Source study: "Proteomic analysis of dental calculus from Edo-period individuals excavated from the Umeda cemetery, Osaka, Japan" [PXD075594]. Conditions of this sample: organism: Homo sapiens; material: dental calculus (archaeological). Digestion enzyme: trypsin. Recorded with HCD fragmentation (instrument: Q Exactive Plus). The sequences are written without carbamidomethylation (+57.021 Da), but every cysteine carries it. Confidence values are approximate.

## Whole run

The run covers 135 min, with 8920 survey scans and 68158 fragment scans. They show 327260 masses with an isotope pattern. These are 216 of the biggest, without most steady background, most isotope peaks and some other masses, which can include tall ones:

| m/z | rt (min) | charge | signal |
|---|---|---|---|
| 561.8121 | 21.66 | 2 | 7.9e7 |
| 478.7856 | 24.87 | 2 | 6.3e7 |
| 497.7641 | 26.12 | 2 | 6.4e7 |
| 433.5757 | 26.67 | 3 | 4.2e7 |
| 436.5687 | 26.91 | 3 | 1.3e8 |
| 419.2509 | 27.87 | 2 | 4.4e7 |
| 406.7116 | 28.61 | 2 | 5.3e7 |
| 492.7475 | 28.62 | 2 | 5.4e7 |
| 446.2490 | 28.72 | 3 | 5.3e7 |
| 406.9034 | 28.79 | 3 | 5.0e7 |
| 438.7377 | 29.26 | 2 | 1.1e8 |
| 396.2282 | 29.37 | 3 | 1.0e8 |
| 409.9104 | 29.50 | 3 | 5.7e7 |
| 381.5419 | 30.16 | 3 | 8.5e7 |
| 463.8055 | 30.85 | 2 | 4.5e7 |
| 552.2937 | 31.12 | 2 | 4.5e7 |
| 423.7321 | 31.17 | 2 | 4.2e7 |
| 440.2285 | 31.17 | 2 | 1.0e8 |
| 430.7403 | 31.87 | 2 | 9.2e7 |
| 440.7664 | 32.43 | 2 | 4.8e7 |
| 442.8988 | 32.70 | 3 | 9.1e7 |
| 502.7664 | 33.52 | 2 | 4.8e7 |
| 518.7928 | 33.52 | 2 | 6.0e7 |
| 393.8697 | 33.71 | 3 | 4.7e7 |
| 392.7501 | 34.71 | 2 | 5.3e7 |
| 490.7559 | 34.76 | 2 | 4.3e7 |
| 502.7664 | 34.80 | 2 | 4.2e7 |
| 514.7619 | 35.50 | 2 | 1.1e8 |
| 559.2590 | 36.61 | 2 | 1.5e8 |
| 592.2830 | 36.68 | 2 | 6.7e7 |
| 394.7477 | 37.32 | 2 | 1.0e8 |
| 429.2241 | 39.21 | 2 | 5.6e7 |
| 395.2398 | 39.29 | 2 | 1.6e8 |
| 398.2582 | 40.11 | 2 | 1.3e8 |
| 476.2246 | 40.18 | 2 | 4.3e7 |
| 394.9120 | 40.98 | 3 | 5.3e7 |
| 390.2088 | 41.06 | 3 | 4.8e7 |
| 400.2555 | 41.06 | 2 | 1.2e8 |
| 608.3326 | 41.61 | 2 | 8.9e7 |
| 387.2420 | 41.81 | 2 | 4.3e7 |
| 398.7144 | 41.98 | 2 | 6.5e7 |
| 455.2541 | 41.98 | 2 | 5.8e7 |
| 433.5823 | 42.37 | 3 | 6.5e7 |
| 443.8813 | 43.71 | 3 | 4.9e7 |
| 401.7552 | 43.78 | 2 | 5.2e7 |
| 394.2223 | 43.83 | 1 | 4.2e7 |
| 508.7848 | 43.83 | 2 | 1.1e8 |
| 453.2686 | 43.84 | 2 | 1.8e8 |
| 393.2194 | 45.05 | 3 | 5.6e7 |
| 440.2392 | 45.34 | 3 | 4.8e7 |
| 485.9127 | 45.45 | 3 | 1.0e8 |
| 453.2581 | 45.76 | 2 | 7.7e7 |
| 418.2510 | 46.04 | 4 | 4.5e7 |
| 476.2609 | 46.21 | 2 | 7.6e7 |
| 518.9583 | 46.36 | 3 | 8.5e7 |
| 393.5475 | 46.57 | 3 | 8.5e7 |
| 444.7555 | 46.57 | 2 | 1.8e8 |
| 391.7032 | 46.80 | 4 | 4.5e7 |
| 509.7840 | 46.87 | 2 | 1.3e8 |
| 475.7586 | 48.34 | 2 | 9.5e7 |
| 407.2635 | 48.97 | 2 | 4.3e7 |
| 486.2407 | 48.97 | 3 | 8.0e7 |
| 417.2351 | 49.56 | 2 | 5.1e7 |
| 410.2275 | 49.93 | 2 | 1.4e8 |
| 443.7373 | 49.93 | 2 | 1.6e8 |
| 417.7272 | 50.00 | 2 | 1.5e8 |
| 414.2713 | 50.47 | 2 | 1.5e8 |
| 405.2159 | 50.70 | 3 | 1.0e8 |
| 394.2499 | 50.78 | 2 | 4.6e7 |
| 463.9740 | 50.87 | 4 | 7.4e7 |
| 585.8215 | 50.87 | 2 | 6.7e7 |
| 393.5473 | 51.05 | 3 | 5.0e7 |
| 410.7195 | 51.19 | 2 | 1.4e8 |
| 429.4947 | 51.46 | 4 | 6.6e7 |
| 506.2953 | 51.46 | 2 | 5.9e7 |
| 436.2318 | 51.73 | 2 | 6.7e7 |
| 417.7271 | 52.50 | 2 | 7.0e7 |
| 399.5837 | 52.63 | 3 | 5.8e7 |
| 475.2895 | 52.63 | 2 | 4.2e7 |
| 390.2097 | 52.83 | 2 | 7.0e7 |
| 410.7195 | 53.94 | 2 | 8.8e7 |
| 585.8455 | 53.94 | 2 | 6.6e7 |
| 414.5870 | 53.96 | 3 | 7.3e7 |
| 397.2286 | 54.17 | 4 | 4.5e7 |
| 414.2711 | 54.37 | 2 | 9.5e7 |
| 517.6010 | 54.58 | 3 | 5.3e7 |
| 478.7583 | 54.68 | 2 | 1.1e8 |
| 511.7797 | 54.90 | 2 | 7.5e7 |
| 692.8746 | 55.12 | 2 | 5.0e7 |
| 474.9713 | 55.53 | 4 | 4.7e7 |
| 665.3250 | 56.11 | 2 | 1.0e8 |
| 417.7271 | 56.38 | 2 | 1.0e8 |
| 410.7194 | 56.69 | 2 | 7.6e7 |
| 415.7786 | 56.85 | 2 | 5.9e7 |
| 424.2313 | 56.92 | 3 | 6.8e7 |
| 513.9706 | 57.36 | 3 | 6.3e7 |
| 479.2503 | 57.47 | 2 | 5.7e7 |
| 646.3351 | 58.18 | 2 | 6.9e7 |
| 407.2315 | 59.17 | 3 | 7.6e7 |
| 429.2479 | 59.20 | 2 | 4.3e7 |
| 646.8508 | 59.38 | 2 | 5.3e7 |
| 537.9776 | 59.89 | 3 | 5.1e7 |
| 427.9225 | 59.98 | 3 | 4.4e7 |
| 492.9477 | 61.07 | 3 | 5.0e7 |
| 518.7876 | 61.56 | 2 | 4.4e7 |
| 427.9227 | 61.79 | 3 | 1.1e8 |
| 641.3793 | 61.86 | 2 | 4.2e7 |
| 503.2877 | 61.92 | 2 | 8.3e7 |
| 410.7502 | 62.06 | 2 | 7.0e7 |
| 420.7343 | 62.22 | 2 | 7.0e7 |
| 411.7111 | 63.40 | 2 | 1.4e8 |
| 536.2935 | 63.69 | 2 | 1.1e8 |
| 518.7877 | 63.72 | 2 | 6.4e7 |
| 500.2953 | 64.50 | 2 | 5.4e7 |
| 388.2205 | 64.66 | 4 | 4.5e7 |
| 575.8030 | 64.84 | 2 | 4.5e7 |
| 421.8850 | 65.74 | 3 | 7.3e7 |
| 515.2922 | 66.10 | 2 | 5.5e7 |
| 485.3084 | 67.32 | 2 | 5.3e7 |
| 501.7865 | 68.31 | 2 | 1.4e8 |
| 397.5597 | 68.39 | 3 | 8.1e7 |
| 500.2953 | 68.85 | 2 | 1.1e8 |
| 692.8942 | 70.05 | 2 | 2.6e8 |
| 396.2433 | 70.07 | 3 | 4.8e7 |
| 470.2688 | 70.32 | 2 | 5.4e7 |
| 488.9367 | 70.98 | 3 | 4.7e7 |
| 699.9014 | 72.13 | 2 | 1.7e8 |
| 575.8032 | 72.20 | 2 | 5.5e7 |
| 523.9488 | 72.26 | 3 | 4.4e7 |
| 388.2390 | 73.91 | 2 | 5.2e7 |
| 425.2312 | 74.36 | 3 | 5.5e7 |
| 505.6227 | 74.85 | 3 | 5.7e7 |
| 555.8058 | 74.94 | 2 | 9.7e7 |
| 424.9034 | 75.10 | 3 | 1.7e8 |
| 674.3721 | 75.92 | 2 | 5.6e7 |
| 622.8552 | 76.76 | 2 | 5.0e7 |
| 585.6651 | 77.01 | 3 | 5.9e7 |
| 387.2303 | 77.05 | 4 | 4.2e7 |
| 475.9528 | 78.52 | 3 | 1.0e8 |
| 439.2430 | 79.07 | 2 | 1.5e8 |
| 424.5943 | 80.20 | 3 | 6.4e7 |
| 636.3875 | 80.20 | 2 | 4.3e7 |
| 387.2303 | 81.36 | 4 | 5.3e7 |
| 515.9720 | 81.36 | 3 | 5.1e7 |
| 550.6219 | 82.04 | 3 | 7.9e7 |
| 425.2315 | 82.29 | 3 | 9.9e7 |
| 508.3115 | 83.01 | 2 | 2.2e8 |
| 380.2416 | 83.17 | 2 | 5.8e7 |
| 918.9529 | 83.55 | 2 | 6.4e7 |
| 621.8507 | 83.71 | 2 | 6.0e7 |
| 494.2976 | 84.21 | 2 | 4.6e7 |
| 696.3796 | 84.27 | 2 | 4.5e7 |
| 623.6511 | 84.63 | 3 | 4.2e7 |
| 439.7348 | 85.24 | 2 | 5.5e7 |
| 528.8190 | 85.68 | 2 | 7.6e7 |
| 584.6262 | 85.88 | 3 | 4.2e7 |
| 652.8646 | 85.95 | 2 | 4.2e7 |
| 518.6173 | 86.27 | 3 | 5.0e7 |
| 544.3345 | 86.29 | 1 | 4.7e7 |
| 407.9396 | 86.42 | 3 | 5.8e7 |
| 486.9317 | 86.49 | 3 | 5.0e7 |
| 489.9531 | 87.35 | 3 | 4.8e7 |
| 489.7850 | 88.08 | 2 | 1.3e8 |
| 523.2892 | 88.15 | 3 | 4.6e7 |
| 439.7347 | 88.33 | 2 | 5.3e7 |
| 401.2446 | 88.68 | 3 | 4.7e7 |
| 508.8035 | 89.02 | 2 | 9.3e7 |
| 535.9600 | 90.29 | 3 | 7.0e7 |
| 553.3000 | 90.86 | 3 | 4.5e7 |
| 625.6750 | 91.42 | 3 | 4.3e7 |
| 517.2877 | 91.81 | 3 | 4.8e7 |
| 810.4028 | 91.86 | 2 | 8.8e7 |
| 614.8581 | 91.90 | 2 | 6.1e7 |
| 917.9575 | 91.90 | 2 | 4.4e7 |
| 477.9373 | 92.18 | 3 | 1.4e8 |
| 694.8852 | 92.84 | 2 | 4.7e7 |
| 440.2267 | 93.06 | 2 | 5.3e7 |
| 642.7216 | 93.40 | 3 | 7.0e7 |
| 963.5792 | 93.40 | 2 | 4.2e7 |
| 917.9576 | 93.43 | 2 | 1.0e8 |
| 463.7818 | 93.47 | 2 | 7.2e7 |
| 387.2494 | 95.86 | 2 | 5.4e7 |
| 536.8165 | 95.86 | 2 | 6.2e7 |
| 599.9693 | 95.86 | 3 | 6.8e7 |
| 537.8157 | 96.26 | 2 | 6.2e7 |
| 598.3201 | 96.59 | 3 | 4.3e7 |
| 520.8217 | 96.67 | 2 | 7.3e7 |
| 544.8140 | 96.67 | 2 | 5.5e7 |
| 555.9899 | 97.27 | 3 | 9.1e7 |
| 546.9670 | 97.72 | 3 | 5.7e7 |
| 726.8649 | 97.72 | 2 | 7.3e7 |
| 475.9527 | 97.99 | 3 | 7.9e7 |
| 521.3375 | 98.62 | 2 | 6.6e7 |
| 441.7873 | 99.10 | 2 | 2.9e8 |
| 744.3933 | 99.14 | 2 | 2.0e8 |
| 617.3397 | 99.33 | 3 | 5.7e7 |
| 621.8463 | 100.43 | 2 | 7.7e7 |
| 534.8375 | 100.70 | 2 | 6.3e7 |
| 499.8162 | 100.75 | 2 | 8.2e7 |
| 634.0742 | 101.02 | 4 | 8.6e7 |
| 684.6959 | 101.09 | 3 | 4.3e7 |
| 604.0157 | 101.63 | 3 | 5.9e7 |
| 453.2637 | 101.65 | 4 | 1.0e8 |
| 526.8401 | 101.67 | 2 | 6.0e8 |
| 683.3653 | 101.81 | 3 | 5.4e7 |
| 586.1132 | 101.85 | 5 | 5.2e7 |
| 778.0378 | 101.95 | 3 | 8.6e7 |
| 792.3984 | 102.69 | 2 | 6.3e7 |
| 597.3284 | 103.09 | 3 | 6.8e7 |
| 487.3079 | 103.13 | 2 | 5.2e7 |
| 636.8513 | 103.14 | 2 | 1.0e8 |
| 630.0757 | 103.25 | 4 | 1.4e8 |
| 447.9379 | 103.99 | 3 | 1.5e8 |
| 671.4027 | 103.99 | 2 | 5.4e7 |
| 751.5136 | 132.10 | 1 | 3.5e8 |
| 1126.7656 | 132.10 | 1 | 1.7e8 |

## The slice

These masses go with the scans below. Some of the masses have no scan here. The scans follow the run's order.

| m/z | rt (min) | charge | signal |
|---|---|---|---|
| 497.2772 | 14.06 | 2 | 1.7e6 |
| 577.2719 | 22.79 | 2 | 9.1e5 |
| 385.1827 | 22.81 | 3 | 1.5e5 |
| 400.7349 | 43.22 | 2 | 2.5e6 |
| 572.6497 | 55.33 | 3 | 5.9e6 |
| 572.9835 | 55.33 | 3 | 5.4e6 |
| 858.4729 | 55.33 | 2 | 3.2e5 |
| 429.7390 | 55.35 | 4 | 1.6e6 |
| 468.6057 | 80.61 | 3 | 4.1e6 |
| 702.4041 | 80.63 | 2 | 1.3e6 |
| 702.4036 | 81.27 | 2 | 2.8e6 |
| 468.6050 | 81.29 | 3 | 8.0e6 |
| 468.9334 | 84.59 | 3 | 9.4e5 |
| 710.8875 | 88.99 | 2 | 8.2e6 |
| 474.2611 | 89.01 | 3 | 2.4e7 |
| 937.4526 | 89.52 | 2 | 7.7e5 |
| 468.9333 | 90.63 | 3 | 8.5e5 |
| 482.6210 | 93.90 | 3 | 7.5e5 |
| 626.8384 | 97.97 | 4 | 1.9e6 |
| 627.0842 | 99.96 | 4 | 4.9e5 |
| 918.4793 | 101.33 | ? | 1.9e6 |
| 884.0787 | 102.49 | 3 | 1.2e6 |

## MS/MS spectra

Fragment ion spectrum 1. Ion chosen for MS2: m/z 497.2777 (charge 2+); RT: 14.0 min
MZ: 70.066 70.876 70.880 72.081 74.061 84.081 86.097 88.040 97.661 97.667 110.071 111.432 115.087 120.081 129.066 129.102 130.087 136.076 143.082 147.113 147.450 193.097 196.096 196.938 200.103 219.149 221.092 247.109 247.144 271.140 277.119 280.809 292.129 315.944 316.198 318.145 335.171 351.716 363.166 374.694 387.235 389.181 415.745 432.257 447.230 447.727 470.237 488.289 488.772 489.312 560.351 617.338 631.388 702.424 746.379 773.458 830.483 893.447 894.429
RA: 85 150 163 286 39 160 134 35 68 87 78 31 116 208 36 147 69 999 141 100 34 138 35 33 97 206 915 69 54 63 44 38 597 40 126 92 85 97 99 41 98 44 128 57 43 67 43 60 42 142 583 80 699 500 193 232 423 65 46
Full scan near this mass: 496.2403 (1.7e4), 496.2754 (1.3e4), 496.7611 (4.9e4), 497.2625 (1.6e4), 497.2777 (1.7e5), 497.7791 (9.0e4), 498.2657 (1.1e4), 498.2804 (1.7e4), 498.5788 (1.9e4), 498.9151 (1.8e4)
Likeliest peptide: YGAAAASRVK
Reliability: 0.98
Explained peaks:
m/z 147.11: y_1
m/z 489.31: y_4
m/z 560.35: y_5
m/z 631.39: y_6
m/z 316.20: y_6^2
m/z 702.42: y_7
m/z 351.72: y_7^2
m/z 773.46: y_8
m/z 387.24: y_8^2
m/z 830.48: y_9
m/z 415.75: y_9^2
m/z 221.09: b_2
m/z 292.13: b_3
m/z 363.17: b_4
m/z 374.69: b_8^2
m/z 129.10: y_1-H2O
m/z 130.09: y_1-NH3
m/z 193.10: a_2
m/z 335.17: a_4
m/z 115.09: int(AA-CO)
m/z 129.07: int(GA)
m/z 143.08: int(AA)
m/z 200.10: int(GAA)
m/z 271.14: int(GAAA)
m/z 72.08: V immonium
m/z 84.08: K-NH3 immonium
m/z 136.08: Y immonium

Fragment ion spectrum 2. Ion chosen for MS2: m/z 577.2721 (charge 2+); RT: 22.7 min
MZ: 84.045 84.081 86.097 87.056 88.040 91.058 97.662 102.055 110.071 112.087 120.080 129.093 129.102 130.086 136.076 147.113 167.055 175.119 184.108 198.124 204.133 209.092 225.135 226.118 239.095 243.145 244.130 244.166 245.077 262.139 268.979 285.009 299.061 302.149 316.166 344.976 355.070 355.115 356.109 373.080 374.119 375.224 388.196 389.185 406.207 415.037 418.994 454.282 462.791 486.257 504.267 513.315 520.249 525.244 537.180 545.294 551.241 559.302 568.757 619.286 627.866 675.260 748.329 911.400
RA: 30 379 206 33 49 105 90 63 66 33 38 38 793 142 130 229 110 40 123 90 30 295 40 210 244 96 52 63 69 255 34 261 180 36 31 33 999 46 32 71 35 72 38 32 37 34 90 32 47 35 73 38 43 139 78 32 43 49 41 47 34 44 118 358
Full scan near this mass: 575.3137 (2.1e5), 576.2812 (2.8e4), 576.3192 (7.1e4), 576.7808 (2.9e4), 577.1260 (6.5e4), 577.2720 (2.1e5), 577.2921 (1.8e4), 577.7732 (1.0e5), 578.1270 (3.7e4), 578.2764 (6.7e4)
Likeliest peptide: NKYEDEIN[+0.9840]K
Reliability: 0.99
Explained peaks:
m/z 147.11: y_1
m/z 262.14: y_2
m/z 375.22: y_3
m/z 504.27: y_4
m/z 619.29: y_5
m/z 748.33: y_6
m/z 911.40: y_7
m/z 520.25: y_8^2
m/z 243.15: b_2
m/z 406.21: b_3
m/z 129.10: y_1-H2O
m/z 130.09: y_1-NH3
m/z 244.13: y_2-H2O
m/z 486.26: y_4-H2O
m/z 225.14: b_2-H2O
m/z 226.12: b_2-NH3
m/z 388.20: b_3-H2O
m/z 389.19: b_3-NH3
m/z 87.06: a_1
m/z 568.76: parent-NH3^2
m/z 356.11: int(EDE-H2O)
m/z 374.12: int(EDE)
m/z 537.18: int(YEDE)
m/z 84.05: E-H2O immonium
m/z 84.08: K-NH3 immonium
m/z 86.10: L/I immonium
m/z 88.04: D immonium
m/z 102.06: E immonium
m/z 136.08: Y immonium

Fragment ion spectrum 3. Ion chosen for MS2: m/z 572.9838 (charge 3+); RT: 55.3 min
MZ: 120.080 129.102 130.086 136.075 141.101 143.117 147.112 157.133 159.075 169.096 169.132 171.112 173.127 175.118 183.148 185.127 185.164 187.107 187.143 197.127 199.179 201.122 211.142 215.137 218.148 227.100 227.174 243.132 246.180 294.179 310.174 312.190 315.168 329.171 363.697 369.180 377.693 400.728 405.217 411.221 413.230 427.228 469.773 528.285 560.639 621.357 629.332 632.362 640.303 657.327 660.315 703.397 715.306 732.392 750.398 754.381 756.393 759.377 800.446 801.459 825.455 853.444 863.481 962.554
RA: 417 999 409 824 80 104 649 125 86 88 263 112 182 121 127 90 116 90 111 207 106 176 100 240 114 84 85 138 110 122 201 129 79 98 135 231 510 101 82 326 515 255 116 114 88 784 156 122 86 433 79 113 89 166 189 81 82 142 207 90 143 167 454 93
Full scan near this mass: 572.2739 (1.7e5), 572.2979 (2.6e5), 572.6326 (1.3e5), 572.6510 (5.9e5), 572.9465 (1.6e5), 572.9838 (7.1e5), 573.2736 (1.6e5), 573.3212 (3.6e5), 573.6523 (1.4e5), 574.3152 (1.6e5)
Likeliest peptide: KRENEPVLEPITYK via the M+1 peak
Reliability: 0.99
Explained peaks:
m/z 147.11: y_1
m/z 310.17: y_2
m/z 411.22: y_3
m/z 621.36: y_5
m/z 750.40: y_6
m/z 863.48: y_7
m/z 962.55: y_8
m/z 528.29: b_4
m/z 657.33: b_5
m/z 329.17: b_5^2
m/z 754.38: b_6
m/z 377.69: b_6^2
m/z 853.44: b_7
m/z 427.23: b_7^2
m/z 129.10: y_1-H2O
m/z 130.09: y_1-NH3
m/z 732.39: y_6-H2O
m/z 640.30: b_5-NH3
m/z 369.18: b_6-NH3^2
m/z 629.33: a_5
m/z 825.46: a_7
m/z 169.13: int(PV-CO)
m/z 183.15: int(PI-CO)
m/z 187.14: int(IT-CO)
m/z 197.13: int(PV)
m/z 211.14: int(PI)
m/z 215.14: int(IT)
m/z 227.10: int(EP)
m/z 243.13: int(LE)
m/z 294.18: int(PIT-H2O)
m/z 312.19: int(PIT)
m/z 136.08: Y immonium

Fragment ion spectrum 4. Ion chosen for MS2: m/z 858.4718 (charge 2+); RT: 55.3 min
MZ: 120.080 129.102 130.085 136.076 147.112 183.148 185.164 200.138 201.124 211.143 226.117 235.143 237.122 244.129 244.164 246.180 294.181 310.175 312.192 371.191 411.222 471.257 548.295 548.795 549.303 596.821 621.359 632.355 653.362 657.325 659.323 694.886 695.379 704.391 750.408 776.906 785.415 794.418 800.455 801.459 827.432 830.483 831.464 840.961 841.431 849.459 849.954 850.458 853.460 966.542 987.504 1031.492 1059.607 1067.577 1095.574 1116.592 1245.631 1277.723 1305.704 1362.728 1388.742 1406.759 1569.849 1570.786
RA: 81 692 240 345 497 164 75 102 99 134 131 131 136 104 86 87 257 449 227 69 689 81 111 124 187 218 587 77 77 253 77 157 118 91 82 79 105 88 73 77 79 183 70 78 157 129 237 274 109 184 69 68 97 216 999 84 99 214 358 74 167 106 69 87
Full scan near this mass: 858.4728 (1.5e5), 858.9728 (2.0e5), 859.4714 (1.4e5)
Likeliest peptide: KRENEPVLEPITYK
Reliability: 0.99
Explained peaks:
m/z 147.11: y_1
m/z 310.18: y_2
m/z 411.22: y_3
m/z 621.36: y_5
m/z 750.41: y_6
m/z 1059.61: y_9
m/z 794.42: y_13^2
m/z 657.33: b_5
m/z 853.46: b_7
m/z 966.54: b_8
m/z 1095.57: b_9
m/z 548.30: b_9^2
m/z 596.82: b_10^2
m/z 1305.70: b_11
m/z 653.36: b_11^2
m/z 1406.76: b_12
m/z 1569.85: b_13
m/z 785.42: b_13^2
m/z 129.10: y_1-H2O
m/z 130.09: y_1-NH3
m/z 1570.79: y_13-NH3
m/z 1388.74: b_12-H2O
m/z 694.89: b_12-H2O^2
m/z 695.38: b_12-NH3^2
m/z 776.91: b_13-NH3^2
m/z 1067.58: a_9
m/z 1277.72: a_11
m/z 849.46: parent-H2O^2
m/z 849.95: parent-NH3^2
m/z 183.15: int(PI-CO)
m/z 211.14: int(PI)
m/z 294.18: int(PIT-H2O)
m/z 312.19: int(PIT)
m/z 136.08: Y immonium
m/z 548.80: b_9^2 13C
m/z 850.46: parent-NH3^2 13C

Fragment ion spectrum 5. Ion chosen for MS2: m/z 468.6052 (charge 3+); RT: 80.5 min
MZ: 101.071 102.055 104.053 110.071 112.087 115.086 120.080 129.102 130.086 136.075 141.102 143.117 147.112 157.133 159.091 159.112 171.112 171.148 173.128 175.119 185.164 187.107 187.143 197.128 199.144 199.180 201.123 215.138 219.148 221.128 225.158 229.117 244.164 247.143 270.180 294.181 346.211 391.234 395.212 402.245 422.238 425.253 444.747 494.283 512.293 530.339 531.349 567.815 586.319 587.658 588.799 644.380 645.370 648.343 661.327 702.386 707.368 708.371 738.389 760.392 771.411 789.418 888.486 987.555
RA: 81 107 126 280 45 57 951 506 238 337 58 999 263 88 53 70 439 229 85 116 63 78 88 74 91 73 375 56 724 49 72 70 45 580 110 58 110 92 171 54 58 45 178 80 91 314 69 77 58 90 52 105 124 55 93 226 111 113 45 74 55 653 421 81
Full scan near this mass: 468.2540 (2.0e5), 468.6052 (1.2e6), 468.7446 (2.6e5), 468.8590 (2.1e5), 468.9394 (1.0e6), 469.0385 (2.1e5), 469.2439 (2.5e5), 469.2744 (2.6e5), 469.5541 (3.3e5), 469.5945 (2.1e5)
Likeliest peptide: GLVFVVSGDNLRK
Reliability: 0.99
Explained peaks:
m/z 147.11: y_1
m/z 530.34: y_4
m/z 645.37: y_5
m/z 702.39: y_6
m/z 789.42: y_7
m/z 395.21: y_7^2
m/z 888.49: y_8
m/z 444.75: y_8^2
m/z 987.56: y_9
m/z 494.28: y_9^2
m/z 567.82: y_10^2
m/z 171.11: b_2
m/z 270.18: b_3
m/z 129.10: y_1-H2O
m/z 130.09: y_1-NH3
m/z 771.41: y_7-H2O
m/z 143.12: a_2
m/z 159.11: int(VS-CO)
m/z 171.15: int(VV-CO)
m/z 187.11: int(VS)
m/z 199.14: int(VV)
m/z 219.15: int(VF-CO)
m/z 247.14: int(VF)
m/z 346.21: int(VFV)
m/z 112.09: R-NH3 immonium
m/z 120.08: F immonium

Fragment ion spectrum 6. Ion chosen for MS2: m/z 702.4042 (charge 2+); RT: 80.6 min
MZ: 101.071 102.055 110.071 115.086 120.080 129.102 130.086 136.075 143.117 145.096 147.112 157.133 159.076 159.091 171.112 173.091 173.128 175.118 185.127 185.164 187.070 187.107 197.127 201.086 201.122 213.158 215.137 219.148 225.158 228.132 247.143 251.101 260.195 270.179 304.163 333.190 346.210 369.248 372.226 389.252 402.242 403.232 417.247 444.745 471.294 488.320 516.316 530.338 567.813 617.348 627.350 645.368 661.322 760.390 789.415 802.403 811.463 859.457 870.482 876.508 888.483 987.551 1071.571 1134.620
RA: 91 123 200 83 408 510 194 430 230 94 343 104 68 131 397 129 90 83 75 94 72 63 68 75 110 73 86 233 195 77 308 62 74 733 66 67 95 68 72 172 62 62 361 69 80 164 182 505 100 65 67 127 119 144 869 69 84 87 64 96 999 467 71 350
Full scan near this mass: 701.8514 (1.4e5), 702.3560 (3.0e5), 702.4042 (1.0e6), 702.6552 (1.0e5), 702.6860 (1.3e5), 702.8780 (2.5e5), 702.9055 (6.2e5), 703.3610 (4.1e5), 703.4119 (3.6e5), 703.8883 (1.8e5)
Same neutral mass as scan 5, at another charge and at about the same time. Recurring here: scan 5's y_1, y_4, y_5, y_7, y_8, y_8^2, y_9 and y_10^2.
Likeliest peptide: GLVFVVSGDNLRK
Reliability: 0.99
Explained peaks:
m/z 147.11: y_1
m/z 530.34: y_4
m/z 645.37: y_5
m/z 789.42: y_7
m/z 888.48: y_8
m/z 444.75: y_8^2
m/z 987.55: y_9
m/z 1134.62: y_10
m/z 567.81: y_10^2
m/z 617.35: y_11^2
m/z 171.11: b_2
m/z 270.18: b_3
m/z 417.25: b_4
m/z 516.32: b_5
m/z 129.10: y_1-H2O
m/z 130.09: y_1-NH3
m/z 627.35: y_5-H2O
m/z 143.12: a_2
m/z 389.25: a_4
m/z 488.32: a_5
m/z 185.16: int(LV-CO)
m/z 187.11: int(VS)
m/z 213.16: int(LV)
m/z 219.15: int(VF-CO)
m/z 228.13: int(NL)
m/z 247.14: int(VF)
m/z 346.21: int(VFV)
m/z 120.08: F immonium

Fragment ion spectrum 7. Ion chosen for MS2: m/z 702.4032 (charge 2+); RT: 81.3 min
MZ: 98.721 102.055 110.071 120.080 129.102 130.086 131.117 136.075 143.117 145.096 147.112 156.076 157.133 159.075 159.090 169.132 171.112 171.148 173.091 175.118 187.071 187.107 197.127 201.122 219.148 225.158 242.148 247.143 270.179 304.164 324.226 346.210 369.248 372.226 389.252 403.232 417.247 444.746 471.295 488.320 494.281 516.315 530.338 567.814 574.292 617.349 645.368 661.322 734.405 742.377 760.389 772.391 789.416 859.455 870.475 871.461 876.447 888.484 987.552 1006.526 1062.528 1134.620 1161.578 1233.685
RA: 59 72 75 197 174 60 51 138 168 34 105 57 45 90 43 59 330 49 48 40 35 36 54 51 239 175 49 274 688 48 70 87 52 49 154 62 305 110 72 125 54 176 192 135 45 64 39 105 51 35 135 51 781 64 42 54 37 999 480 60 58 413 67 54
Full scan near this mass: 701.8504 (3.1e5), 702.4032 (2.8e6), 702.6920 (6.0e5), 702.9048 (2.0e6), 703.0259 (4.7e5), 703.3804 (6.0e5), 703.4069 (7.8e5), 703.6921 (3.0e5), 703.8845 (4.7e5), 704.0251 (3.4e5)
The same neutral mass as scan 5, at another charge. Recurring here: that scan's y_4, y_5, y_7, y_8, y_8^2, y_9, y_9^2 and y_10^2.
Likeliest peptide: GLVFVVSGDNLRK
Reliability: 0.99
Explained peaks:
m/z 147.11: y_1
m/z 530.34: y_4
m/z 645.37: y_5
m/z 789.42: y_7
m/z 888.48: y_8
m/z 444.75: y_8^2
m/z 987.55: y_9
m/z 494.28: y_9^2
m/z 1134.62: y_10
m/z 567.81: y_10^2
m/z 1233.69: y_11
m/z 617.35: y_11^2
m/z 171.11: b_2
m/z 270.18: b_3
m/z 417.25: b_4
m/z 516.32: b_5
m/z 129.10: y_1-H2O
m/z 130.09: y_1-NH3
m/z 772.39: y_7-NH3
m/z 870.48: y_8-H2O
m/z 871.46: y_8-NH3
m/z 143.12: a_2
m/z 389.25: a_4
m/z 488.32: a_5
m/z 187.11: int(VS)
m/z 219.15: int(VF-CO)
m/z 247.14: int(VF)
m/z 346.21: int(VFV)
m/z 120.08: F immonium

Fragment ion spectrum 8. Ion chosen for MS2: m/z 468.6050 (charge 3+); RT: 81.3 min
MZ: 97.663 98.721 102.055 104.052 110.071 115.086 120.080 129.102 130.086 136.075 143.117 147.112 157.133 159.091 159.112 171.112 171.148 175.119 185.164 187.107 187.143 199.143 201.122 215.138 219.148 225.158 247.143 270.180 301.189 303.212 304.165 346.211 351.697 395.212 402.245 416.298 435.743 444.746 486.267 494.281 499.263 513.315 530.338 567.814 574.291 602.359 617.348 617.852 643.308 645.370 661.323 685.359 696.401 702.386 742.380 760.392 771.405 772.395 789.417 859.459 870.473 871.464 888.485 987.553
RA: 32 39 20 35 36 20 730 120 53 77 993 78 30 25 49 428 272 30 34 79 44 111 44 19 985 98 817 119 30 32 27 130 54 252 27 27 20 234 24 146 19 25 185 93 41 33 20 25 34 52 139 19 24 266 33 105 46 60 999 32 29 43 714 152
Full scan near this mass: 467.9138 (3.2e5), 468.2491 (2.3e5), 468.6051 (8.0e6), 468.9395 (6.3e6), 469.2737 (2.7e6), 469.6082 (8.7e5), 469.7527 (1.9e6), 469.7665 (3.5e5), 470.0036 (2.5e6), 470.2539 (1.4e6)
The same precursor as scan 5. Recurring here: that scan's y_6, y_7, y_7^2, y_8, y_8^2, y_9, y_9^2 and y_10^2.
Likeliest peptide: GLVFVVSGDNLRK
Reliability: 0.99
Explained peaks:
m/z 147.11: y_1
m/z 303.21: y_2
m/z 416.30: y_3
m/z 530.34: y_4
m/z 645.37: y_5
m/z 702.39: y_6
m/z 351.70: y_6^2
m/z 789.42: y_7
m/z 395.21: y_7^2
m/z 888.49: y_8
m/z 444.75: y_8^2
m/z 987.55: y_9
m/z 494.28: y_9^2
m/z 567.81: y_10^2
m/z 617.35: y_11^2
m/z 171.11: b_2
m/z 270.18: b_3
m/z 129.10: y_1-H2O
m/z 130.09: y_1-NH3
m/z 513.32: y_4-NH3
m/z 685.36: y_6-NH3
m/z 771.41: y_7-H2O
m/z 772.40: y_7-NH3
m/z 870.47: y_8-H2O
m/z 871.46: y_8-NH3
m/z 435.74: y_8-H2O^2
m/z 143.12: a_2
m/z 159.11: int(VS-CO)
m/z 171.15: int(VV-CO)
m/z 187.11: int(VS)
m/z 199.14: int(VV)
m/z 219.15: int(VF-CO)
m/z 247.14: int(VF)
m/z 346.21: int(VFV)
m/z 499.26: int(DNLR)
m/z 120.08: F immonium
m/z 617.85: y_11^2 13C

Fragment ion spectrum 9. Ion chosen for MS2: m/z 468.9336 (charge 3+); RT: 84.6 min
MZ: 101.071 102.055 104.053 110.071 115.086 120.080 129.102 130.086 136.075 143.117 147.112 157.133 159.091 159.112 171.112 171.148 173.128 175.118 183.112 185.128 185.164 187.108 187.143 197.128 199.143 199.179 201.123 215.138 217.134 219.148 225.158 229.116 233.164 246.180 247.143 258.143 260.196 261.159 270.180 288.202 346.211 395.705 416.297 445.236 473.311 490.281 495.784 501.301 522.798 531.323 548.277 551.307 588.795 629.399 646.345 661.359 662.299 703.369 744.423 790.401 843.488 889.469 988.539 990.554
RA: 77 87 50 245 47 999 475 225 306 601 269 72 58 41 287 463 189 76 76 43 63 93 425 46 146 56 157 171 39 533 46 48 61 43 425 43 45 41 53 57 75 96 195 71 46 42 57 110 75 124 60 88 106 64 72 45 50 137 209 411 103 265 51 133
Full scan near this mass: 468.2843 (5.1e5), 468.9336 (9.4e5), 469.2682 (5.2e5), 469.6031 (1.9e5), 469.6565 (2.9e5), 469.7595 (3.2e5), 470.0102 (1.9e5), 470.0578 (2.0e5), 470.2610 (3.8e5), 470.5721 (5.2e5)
Compared with scan 6, this peptide measures about 0.99 Da heavier. The peaks in common include that scan's b_2, b_3 and y_1. Moved by the same mass, divided by the ion's charge: scan 6's y_4 to 531.32, y_5 to 646.35, y_7 to 790.40, y_8 to 889.47, y_8^2 to 445.24.
Likeliest peptide: GLVFVVSGDN[+0.9840]LRK
Reliability: 0.99
Explained peaks:
m/z 147.11: y_1
m/z 416.30: y_3
m/z 531.32: y_4
m/z 646.35: y_5
m/z 703.37: y_6
m/z 790.40: y_7
m/z 395.71: y_7^2
m/z 889.47: y_8
m/z 445.24: y_8^2
m/z 988.54: y_9
m/z 171.11: b_2
m/z 270.18: b_3
m/z 129.10: y_1-H2O
m/z 130.09: y_1-NH3
m/z 143.12: a_2
m/z 346.21: int(VFV)
m/z 120.08: F immonium

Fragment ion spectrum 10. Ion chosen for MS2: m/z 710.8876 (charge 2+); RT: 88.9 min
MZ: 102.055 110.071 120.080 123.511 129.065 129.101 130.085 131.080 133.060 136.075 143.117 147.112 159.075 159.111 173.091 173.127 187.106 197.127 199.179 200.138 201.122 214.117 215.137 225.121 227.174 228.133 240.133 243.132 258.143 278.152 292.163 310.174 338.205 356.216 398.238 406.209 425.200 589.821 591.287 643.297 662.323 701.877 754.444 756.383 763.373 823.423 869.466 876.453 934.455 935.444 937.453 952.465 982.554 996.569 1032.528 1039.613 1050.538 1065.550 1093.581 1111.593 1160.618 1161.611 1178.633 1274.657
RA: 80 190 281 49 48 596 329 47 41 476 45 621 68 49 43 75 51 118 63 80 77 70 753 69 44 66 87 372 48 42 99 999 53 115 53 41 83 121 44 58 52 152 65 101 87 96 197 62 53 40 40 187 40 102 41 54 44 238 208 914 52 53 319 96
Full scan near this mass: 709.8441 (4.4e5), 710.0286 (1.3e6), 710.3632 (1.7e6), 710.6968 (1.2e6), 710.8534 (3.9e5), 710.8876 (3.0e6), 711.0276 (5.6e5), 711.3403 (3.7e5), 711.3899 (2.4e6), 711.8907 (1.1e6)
Likeliest peptide: EILIERLEDYK
Reliability: 0.99
Explained peaks:
m/z 147.11: y_1
m/z 310.17: y_2
m/z 425.20: y_3
m/z 823.42: y_6
m/z 952.47: y_7
m/z 1065.55: y_8
m/z 1178.63: y_9
m/z 589.82: y_9^2
m/z 243.13: b_2
m/z 356.22: b_3
m/z 754.44: b_6
m/z 996.57: b_8
m/z 1111.59: b_9
m/z 1274.66: b_10
m/z 129.10: y_1-H2O
m/z 130.09: y_1-NH3
m/z 292.16: y_2-H2O
m/z 934.46: y_7-H2O
m/z 935.44: y_7-NH3
m/z 1160.62: y_9-H2O
m/z 1161.61: y_9-NH3
m/z 225.12: b_2-H2O
m/z 338.21: b_3-H2O
m/z 1093.58: b_9-H2O
m/z 102.06: a_1
m/z 215.14: a_2
m/z 701.88: parent-H2O^2
m/z 199.18: int(IL-CO)
m/z 227.17: int(IL)
m/z 136.08: Y immonium

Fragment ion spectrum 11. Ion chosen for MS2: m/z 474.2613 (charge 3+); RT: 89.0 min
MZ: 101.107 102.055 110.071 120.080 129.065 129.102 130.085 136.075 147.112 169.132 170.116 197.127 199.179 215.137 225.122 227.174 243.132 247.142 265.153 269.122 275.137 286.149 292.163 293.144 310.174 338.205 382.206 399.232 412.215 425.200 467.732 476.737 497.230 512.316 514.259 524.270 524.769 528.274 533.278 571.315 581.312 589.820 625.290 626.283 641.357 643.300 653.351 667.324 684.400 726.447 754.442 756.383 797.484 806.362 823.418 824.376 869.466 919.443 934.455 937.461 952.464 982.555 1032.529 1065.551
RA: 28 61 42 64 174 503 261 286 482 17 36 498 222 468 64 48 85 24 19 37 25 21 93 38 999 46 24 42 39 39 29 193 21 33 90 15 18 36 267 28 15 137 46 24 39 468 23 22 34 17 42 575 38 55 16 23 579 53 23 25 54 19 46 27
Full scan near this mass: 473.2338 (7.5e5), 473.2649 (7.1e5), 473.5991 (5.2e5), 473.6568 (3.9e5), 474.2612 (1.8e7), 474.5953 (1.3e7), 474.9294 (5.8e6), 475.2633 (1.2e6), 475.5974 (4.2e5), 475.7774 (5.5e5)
The same neutral mass as scan 10, in a different charge state and at about the same time. Recurring here: scan 10's b_6, y_1, y_2, y_3, y_6, y_7, y_8 and y_9^2.
Likeliest peptide: EILIERLEDYK
Reliability: 0.99
Explained peaks:
m/z 147.11: y_1
m/z 310.17: y_2
m/z 425.20: y_3
m/z 667.32: y_5
m/z 823.42: y_6
m/z 412.22: y_6^2
m/z 952.46: y_7
m/z 476.74: y_7^2
m/z 1065.55: y_8
m/z 533.28: y_8^2
m/z 589.82: y_9^2
m/z 243.13: b_2
m/z 754.44: b_6
m/z 129.10: y_1-H2O
m/z 130.09: y_1-NH3
m/z 292.16: y_2-H2O
m/z 293.14: y_2-NH3
m/z 934.46: y_7-H2O
m/z 467.73: y_7-H2O^2
m/z 524.27: y_8-H2O^2
m/z 524.77: y_8-NH3^2
m/z 581.31: y_9-NH3^2
m/z 225.12: b_2-H2O
m/z 338.21: b_3-H2O
m/z 102.06: a_1
m/z 215.14: a_2
m/z 726.45: a_6
m/z 199.18: int(IL-CO)
m/z 227.17: int(IL)
m/z 286.15: int(ER)
m/z 399.23: int(IER)
m/z 512.32: int(LIER)
m/z 514.26: int(RLED)
m/z 528.27: int(ERLE)
m/z 101.11: K immonium
m/z 136.08: Y immonium

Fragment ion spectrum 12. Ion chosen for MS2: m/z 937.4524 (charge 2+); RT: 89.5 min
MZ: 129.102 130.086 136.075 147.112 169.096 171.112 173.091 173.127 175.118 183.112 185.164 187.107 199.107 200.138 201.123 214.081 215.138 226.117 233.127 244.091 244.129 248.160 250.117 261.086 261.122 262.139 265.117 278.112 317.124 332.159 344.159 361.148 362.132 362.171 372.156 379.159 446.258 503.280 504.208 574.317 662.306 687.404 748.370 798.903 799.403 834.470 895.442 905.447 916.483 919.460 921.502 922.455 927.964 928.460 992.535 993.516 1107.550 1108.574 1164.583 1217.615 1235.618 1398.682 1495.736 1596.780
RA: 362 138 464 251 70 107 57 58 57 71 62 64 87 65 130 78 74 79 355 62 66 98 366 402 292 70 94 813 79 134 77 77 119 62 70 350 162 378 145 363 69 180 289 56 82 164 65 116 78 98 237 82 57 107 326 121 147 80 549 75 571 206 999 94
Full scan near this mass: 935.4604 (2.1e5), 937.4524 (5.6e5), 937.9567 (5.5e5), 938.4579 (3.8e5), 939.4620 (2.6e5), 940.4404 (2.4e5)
Likeliest peptide: NYTPYAGDASFLAGPTTK
Reliability: 0.99
Explained peaks:
m/z 147.11: y_1
m/z 248.16: y_2
m/z 446.26: y_4
m/z 503.28: y_5
m/z 574.32: y_6
m/z 687.40: y_7
m/z 834.47: y_8
m/z 921.50: y_9
m/z 992.54: y_10
m/z 1164.58: y_12
m/z 1235.62: y_13
m/z 1398.68: y_14
m/z 1495.74: y_15
m/z 748.37: y_15^2
m/z 1596.78: y_16
m/z 278.11: b_2
m/z 379.16: b_3
m/z 129.10: y_1-H2O
m/z 130.09: y_1-NH3
m/z 1217.62: y_13-H2O
m/z 261.09: b_2-NH3
m/z 361.15: b_3-H2O
m/z 362.13: b_3-NH3
m/z 250.12: a_2
m/z 171.11: int(TP-CO)
m/z 199.11: int(TP)
m/z 226.12: int(AGP)
m/z 233.13: int(PY-CO)
m/z 244.09: int(AGD)
m/z 261.12: int(PY)
m/z 265.12: int(YT)
m/z 332.16: int(PYA)
m/z 344.16: int(YTP-H2O)
m/z 362.17: int(YTP)
m/z 504.21: int(PYAGD)
m/z 136.08: Y immonium

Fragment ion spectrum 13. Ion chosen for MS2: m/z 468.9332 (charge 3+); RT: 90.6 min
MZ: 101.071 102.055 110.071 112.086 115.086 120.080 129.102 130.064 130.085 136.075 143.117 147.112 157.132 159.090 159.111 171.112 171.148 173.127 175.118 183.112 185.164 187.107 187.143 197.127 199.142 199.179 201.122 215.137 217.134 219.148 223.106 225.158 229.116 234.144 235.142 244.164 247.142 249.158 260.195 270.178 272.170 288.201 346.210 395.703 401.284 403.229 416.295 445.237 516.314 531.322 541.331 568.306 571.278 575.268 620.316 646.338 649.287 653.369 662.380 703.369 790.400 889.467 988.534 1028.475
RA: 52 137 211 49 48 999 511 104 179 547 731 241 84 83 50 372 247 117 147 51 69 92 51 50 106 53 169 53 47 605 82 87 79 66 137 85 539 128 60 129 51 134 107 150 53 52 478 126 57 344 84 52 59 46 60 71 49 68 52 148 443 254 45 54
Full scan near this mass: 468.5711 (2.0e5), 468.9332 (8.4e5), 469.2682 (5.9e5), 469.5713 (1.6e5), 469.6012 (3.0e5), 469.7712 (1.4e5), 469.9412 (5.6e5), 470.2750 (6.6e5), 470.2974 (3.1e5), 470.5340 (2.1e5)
The same precursor as scan 9, but 6 min later. Recurring here: scan 9's y_3, y_4, y_6, y_7, y_7^2, y_8, y_8^2 and y_9.
Likeliest peptide: GLVFVVSGDN[+0.9840]LRK
Reliability: 0.99
Explained peaks:
m/z 147.11: y_1
m/z 416.30: y_3
m/z 531.32: y_4
m/z 703.37: y_6
m/z 790.40: y_7
m/z 395.70: y_7^2
m/z 889.47: y_8
m/z 445.24: y_8^2
m/z 988.53: y_9
m/z 568.31: y_10^2
m/z 171.11: b_2
m/z 270.18: b_3
m/z 516.31: b_5
m/z 129.10: y_1-H2O
m/z 130.09: y_1-NH3
m/z 143.12: a_2
m/z 159.11: int(VS-CO)
m/z 171.15: int(VV-CO)
m/z 187.11: int(VS)
m/z 199.14: int(VV)
m/z 201.12: int(N[+0.9840]L-CO)
m/z 219.15: int(VF-CO)
m/z 229.12: int(N[+0.9840]L)
m/z 247.14: int(VF)
m/z 346.21: int(VFV)
m/z 112.09: R-NH3 immonium
m/z 120.08: F immonium

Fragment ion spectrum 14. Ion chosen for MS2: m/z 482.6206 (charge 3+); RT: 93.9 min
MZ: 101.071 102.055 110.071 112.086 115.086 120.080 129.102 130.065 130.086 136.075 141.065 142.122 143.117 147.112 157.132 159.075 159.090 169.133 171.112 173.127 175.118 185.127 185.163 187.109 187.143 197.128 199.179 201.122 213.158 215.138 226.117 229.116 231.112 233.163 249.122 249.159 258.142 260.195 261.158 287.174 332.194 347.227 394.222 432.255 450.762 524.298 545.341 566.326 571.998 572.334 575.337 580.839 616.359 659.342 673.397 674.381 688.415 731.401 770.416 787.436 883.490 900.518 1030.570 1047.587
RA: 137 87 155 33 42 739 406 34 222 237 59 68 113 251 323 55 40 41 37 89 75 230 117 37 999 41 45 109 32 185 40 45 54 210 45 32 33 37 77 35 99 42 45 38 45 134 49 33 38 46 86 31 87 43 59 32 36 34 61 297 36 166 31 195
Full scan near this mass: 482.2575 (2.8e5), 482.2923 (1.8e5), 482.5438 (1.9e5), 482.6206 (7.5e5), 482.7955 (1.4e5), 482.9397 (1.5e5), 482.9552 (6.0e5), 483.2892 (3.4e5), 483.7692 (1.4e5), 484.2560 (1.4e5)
Likeliest peptide: TIAIFINQLREK
Reliability: 0.99
Explained peaks:
m/z 147.11: y_1
m/z 432.26: y_3
m/z 545.34: y_4
m/z 673.40: y_5
m/z 787.44: y_6
m/z 394.22: y_6^2
m/z 900.52: y_7
m/z 450.76: y_7^2
m/z 1047.59: y_8
m/z 524.30: y_8^2
m/z 580.84: y_9^2
m/z 616.36: y_10^2
m/z 215.14: b_2
m/z 129.10: y_1-H2O
m/z 130.09: y_1-NH3
m/z 258.14: y_2-H2O
m/z 130.07: y_2-NH3^2
m/z 770.42: y_6-NH3
m/z 1030.57: y_8-NH3
m/z 197.13: b_2-H2O
m/z 883.49: b_8-H2O
m/z 187.14: a_2
m/z 157.13: int(IA-CO)
m/z 185.13: int(IA)
m/z 233.16: int(IF-CO)
m/z 261.16: int(IF)
m/z 332.19: int(AIF)
m/z 101.07: Q immonium
m/z 102.06: E immonium
m/z 112.09: R-NH3 immonium
m/z 120.08: F immonium

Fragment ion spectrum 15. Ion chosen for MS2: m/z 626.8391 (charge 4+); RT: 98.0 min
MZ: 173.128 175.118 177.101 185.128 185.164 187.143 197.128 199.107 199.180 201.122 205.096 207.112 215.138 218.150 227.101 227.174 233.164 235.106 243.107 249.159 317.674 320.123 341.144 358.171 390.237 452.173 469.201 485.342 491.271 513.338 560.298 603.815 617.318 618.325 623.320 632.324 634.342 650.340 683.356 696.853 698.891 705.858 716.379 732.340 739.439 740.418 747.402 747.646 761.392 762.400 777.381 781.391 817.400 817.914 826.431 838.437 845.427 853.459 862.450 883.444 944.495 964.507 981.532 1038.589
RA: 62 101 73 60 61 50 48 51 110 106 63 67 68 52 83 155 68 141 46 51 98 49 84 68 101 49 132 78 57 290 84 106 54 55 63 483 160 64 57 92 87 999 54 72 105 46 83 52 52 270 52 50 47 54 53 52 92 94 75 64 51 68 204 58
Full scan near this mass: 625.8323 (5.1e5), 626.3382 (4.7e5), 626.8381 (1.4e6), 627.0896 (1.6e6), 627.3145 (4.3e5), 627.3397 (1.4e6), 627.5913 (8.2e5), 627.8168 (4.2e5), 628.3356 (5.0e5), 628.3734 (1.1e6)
Likeliest peptide: KITGLPENQIFGSGTVLDTARMR
Reliability: 0.99
Explained peaks:
m/z 175.12: y_1
m/z 634.34: y_5
m/z 317.67: y_5^2
m/z 862.45: y_7
m/z 560.30: y_10^2
m/z 603.82: y_11^2
m/z 632.32: y_12^2
m/z 705.86: y_13^2
m/z 762.40: y_14^2
m/z 826.43: y_15^2
m/z 883.44: y_16^2
m/z 513.34: b_5
m/z 739.44: b_7
m/z 981.53: b_9
m/z 491.27: b_9^2
m/z 617.32: y_5-NH3
m/z 732.34: y_6-NH3
m/z 845.43: y_7-NH3
m/z 944.50: y_8-NH3
m/z 623.32: y_12-H2O^2
m/z 696.85: y_13-H2O^2
m/z 817.91: y_15-NH3^2
m/z 964.51: b_9-NH3
m/z 485.34: a_5
m/z 173.13: int(TV-CO)
m/z 177.10: int(FG-CO)
m/z 187.14: int(IT-CO)
m/z 197.13: int(IT-H2O)
m/z 199.11: int(PE-CO)
m/z 201.12: int(TV)
m/z 205.10: int(FG)
m/z 215.14: int(IT)
m/z 227.10: int(PE)
m/z 243.11: int(NQ)
m/z 341.14: int(PEN)
m/z 469.20: int(PENQ)

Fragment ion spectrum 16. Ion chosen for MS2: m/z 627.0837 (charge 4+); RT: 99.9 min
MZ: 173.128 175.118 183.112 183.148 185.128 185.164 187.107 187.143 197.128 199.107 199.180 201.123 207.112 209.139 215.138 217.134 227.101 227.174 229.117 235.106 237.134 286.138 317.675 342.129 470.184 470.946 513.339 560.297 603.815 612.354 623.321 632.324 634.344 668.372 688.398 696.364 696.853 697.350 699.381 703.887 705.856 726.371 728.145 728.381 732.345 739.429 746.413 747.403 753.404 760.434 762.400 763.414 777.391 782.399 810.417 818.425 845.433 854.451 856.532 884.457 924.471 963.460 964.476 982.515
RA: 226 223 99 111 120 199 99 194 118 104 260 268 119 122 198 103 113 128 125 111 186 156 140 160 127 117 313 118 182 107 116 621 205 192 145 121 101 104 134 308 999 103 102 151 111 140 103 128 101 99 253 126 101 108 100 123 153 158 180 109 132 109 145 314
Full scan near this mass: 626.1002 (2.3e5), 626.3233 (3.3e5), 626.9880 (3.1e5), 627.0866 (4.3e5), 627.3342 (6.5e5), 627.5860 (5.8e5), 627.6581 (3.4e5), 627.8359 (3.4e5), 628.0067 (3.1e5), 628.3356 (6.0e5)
Compared with scan 15, this peptide measures about 0.98 Da heavier. Recurring here: scan 15's y_1, y_5, y_5^2, y_10^2, y_11^2, y_12^2, y_13^2 and y_14^2. Moved by the same mass: that scan's b_9 to 982.52.
Likeliest peptide: KITGLPEN[+0.9840]QIFGSGTVLDTARMR
Reliability: 0.75
Close rivals: KITGLPENQ[+0.9840]IFGSGTVLDTARMR 0.10
Explained peaks, taking the likeliest candidate:
m/z 175.12: y_1
m/z 634.34: y_5
m/z 317.68: y_5^2
m/z 560.30: y_10^2
m/z 603.82: y_11^2
m/z 632.32: y_12^2
m/z 705.86: y_13^2
m/z 762.40: y_14^2
m/z 513.34: b_5
m/z 739.43: b_7
m/z 854.45: b_8
m/z 982.52: b_9
m/z 732.35: y_6-NH3
m/z 845.43: y_7-NH3
m/z 623.32: y_12-H2O^2
m/z 696.85: y_13-H2O^2
m/z 697.35: y_13-NH3^2
m/z 753.40: y_14-H2O^2
m/z 173.13: int(TV-CO)
m/z 183.11: int(TV-H2O)
m/z 187.14: int(IT-CO)
m/z 197.13: int(IT-H2O)
m/z 199.11: int(PE-CO)
m/z 201.12: int(TV)
m/z 215.14: int(IT)
m/z 227.10: int(PE)
m/z 229.12: int(LD)
m/z 342.13: int(PEN[+0.9840])
m/z 470.18: int(PEN[+0.9840]Q)

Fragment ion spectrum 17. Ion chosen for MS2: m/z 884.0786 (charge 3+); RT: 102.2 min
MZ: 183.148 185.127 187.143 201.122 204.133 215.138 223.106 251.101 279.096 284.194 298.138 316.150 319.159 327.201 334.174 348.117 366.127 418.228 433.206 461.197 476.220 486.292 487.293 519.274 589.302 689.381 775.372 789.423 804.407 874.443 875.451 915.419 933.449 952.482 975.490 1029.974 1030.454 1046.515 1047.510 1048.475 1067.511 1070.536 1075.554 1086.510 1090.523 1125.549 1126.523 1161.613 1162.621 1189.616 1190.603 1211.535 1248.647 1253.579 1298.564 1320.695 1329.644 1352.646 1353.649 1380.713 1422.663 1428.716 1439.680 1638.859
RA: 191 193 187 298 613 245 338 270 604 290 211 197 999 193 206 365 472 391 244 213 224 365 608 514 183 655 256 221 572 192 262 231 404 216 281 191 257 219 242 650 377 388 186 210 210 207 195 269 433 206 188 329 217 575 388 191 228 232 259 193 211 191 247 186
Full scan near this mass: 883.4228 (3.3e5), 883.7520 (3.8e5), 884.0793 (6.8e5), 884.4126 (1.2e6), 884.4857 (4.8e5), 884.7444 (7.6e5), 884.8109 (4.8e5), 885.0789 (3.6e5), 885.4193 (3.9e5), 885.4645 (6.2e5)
Likeliest peptide: YDSILGRFN[+0.9840]GEVSYDEDGITVN[+0.9840]GK
Reliability: 0.98
Explained peaks:
m/z 204.13: y_2
m/z 319.16: y_3
m/z 418.23: y_4
m/z 519.27: y_5
m/z 689.38: y_7
m/z 804.41: y_8
m/z 933.45: y_9
m/z 1048.48: y_10
m/z 1211.54: y_11
m/z 1298.56: y_12
m/z 1029.97: y_19^2
m/z 1086.51: y_20^2
m/z 279.10: b_2
m/z 366.13: b_3
m/z 952.48: b_8
m/z 1067.51: b_9
m/z 1253.58: b_11
m/z 1352.65: b_12
m/z 1439.68: b_13
m/z 1030.45: y_10-H2O
m/z 348.12: b_3-H2O
m/z 461.20: b_4-H2O
m/z 1422.66: b_13-NH3
m/z 251.10: a_2
m/z 187.14: int(IT-CO)
m/z 201.12: int(SI)
m/z 215.14: int(IT)
m/z 284.19: int(ILG)
m/z 298.14: int(DSI-H2O)
m/z 316.15: int(DSI)
m/z 476.22: int(GRFN[+0.9840])
m/z 1353.65: b_12 13C

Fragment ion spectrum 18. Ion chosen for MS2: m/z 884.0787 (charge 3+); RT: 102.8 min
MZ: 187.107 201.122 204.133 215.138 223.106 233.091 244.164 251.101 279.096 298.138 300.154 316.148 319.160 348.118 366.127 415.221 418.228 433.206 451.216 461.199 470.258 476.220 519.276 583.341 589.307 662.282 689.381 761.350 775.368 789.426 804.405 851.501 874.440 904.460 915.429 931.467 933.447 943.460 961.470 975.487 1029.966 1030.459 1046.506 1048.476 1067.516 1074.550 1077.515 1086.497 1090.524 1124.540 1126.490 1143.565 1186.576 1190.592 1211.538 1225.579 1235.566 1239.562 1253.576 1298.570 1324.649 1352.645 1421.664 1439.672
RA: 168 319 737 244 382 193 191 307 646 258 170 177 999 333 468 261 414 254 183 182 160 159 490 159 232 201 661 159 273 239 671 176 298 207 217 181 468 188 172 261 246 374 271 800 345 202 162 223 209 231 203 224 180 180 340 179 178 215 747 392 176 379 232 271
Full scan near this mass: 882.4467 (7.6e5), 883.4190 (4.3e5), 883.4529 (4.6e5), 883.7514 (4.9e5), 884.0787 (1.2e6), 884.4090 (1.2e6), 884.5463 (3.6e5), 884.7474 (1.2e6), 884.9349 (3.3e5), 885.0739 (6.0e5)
The same precursor as scan 17. Recurring here: that scan's y_7, y_8, y_9, y_10, y_11, y_12, y_19^2 and y_20^2.
Likeliest peptide: YDSILGRFN[+0.9840]GEVSYDEDGITVN[+0.9840]GK
Reliability: 0.95
Explained peaks:
m/z 204.13: y_2
m/z 319.16: y_3
m/z 418.23: y_4
m/z 519.28: y_5
m/z 689.38: y_7
m/z 804.41: y_8
m/z 933.45: y_9
m/z 1048.48: y_10
m/z 1211.54: y_11
m/z 1298.57: y_12
m/z 1029.97: y_19^2
m/z 1086.50: y_20^2
m/z 279.10: b_2
m/z 366.13: b_3
m/z 1067.52: b_9
m/z 1124.54: b_10
m/z 1253.58: b_11
m/z 1352.65: b_12
m/z 1439.67: b_13
m/z 187.11: y_2-NH3
m/z 915.43: y_9-H2O
m/z 1030.46: y_10-H2O
m/z 348.12: b_3-H2O
m/z 461.20: b_4-H2O
m/z 1235.57: b_11-H2O
m/z 1421.66: b_13-H2O
m/z 251.10: a_2
m/z 1225.58: a_11
m/z 1324.65: a_12
m/z 201.12: int(SI)
m/z 215.14: int(IT)
m/z 298.14: int(DSI-H2O)
m/z 316.15: int(DSI)
m/z 476.22: int(GRFN[+0.9840])

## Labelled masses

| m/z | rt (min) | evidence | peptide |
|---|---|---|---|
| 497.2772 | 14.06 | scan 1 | YGAAAASRVK |
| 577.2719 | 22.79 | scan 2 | NKYEDEIN[+0.9840]K |
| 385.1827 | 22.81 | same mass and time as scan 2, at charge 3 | NKYEDEIN[+0.9840]K |
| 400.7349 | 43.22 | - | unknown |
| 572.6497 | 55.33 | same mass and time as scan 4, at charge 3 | KRENEPVLEPITYK |
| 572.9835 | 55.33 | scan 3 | KRENEPVLEPITYK via the M+1 peak |
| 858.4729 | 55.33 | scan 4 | KRENEPVLEPITYK |
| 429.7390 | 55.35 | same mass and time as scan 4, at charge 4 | KRENEPVLEPITYK |
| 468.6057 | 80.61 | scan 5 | GLVFVVSGDNLRK |
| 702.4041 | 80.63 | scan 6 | GLVFVVSGDNLRK |
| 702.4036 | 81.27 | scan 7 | GLVFVVSGDNLRK |
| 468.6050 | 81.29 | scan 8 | GLVFVVSGDNLRK |
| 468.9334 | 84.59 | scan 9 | GLVFVVSGDN[+0.9840]LRK |
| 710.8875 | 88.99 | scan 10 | EILIERLEDYK |
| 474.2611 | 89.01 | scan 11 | EILIERLEDYK |
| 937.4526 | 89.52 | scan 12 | NYTPYAGDASFLAGPTTK |
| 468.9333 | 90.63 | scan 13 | GLVFVVSGDN[+0.9840]LRK |
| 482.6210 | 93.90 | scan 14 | TIAIFINQLREK |
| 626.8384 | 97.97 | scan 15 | KITGLPENQIFGSGTVLDTARMR |
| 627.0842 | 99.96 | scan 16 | KITGLPEN[+0.9840]QIFGSGTVLDTARMR (site uncertain) |
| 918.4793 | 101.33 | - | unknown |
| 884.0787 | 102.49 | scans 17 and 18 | YDSILGRFN[+0.9840]GEVSYDEDGITVN[+0.9840]GK |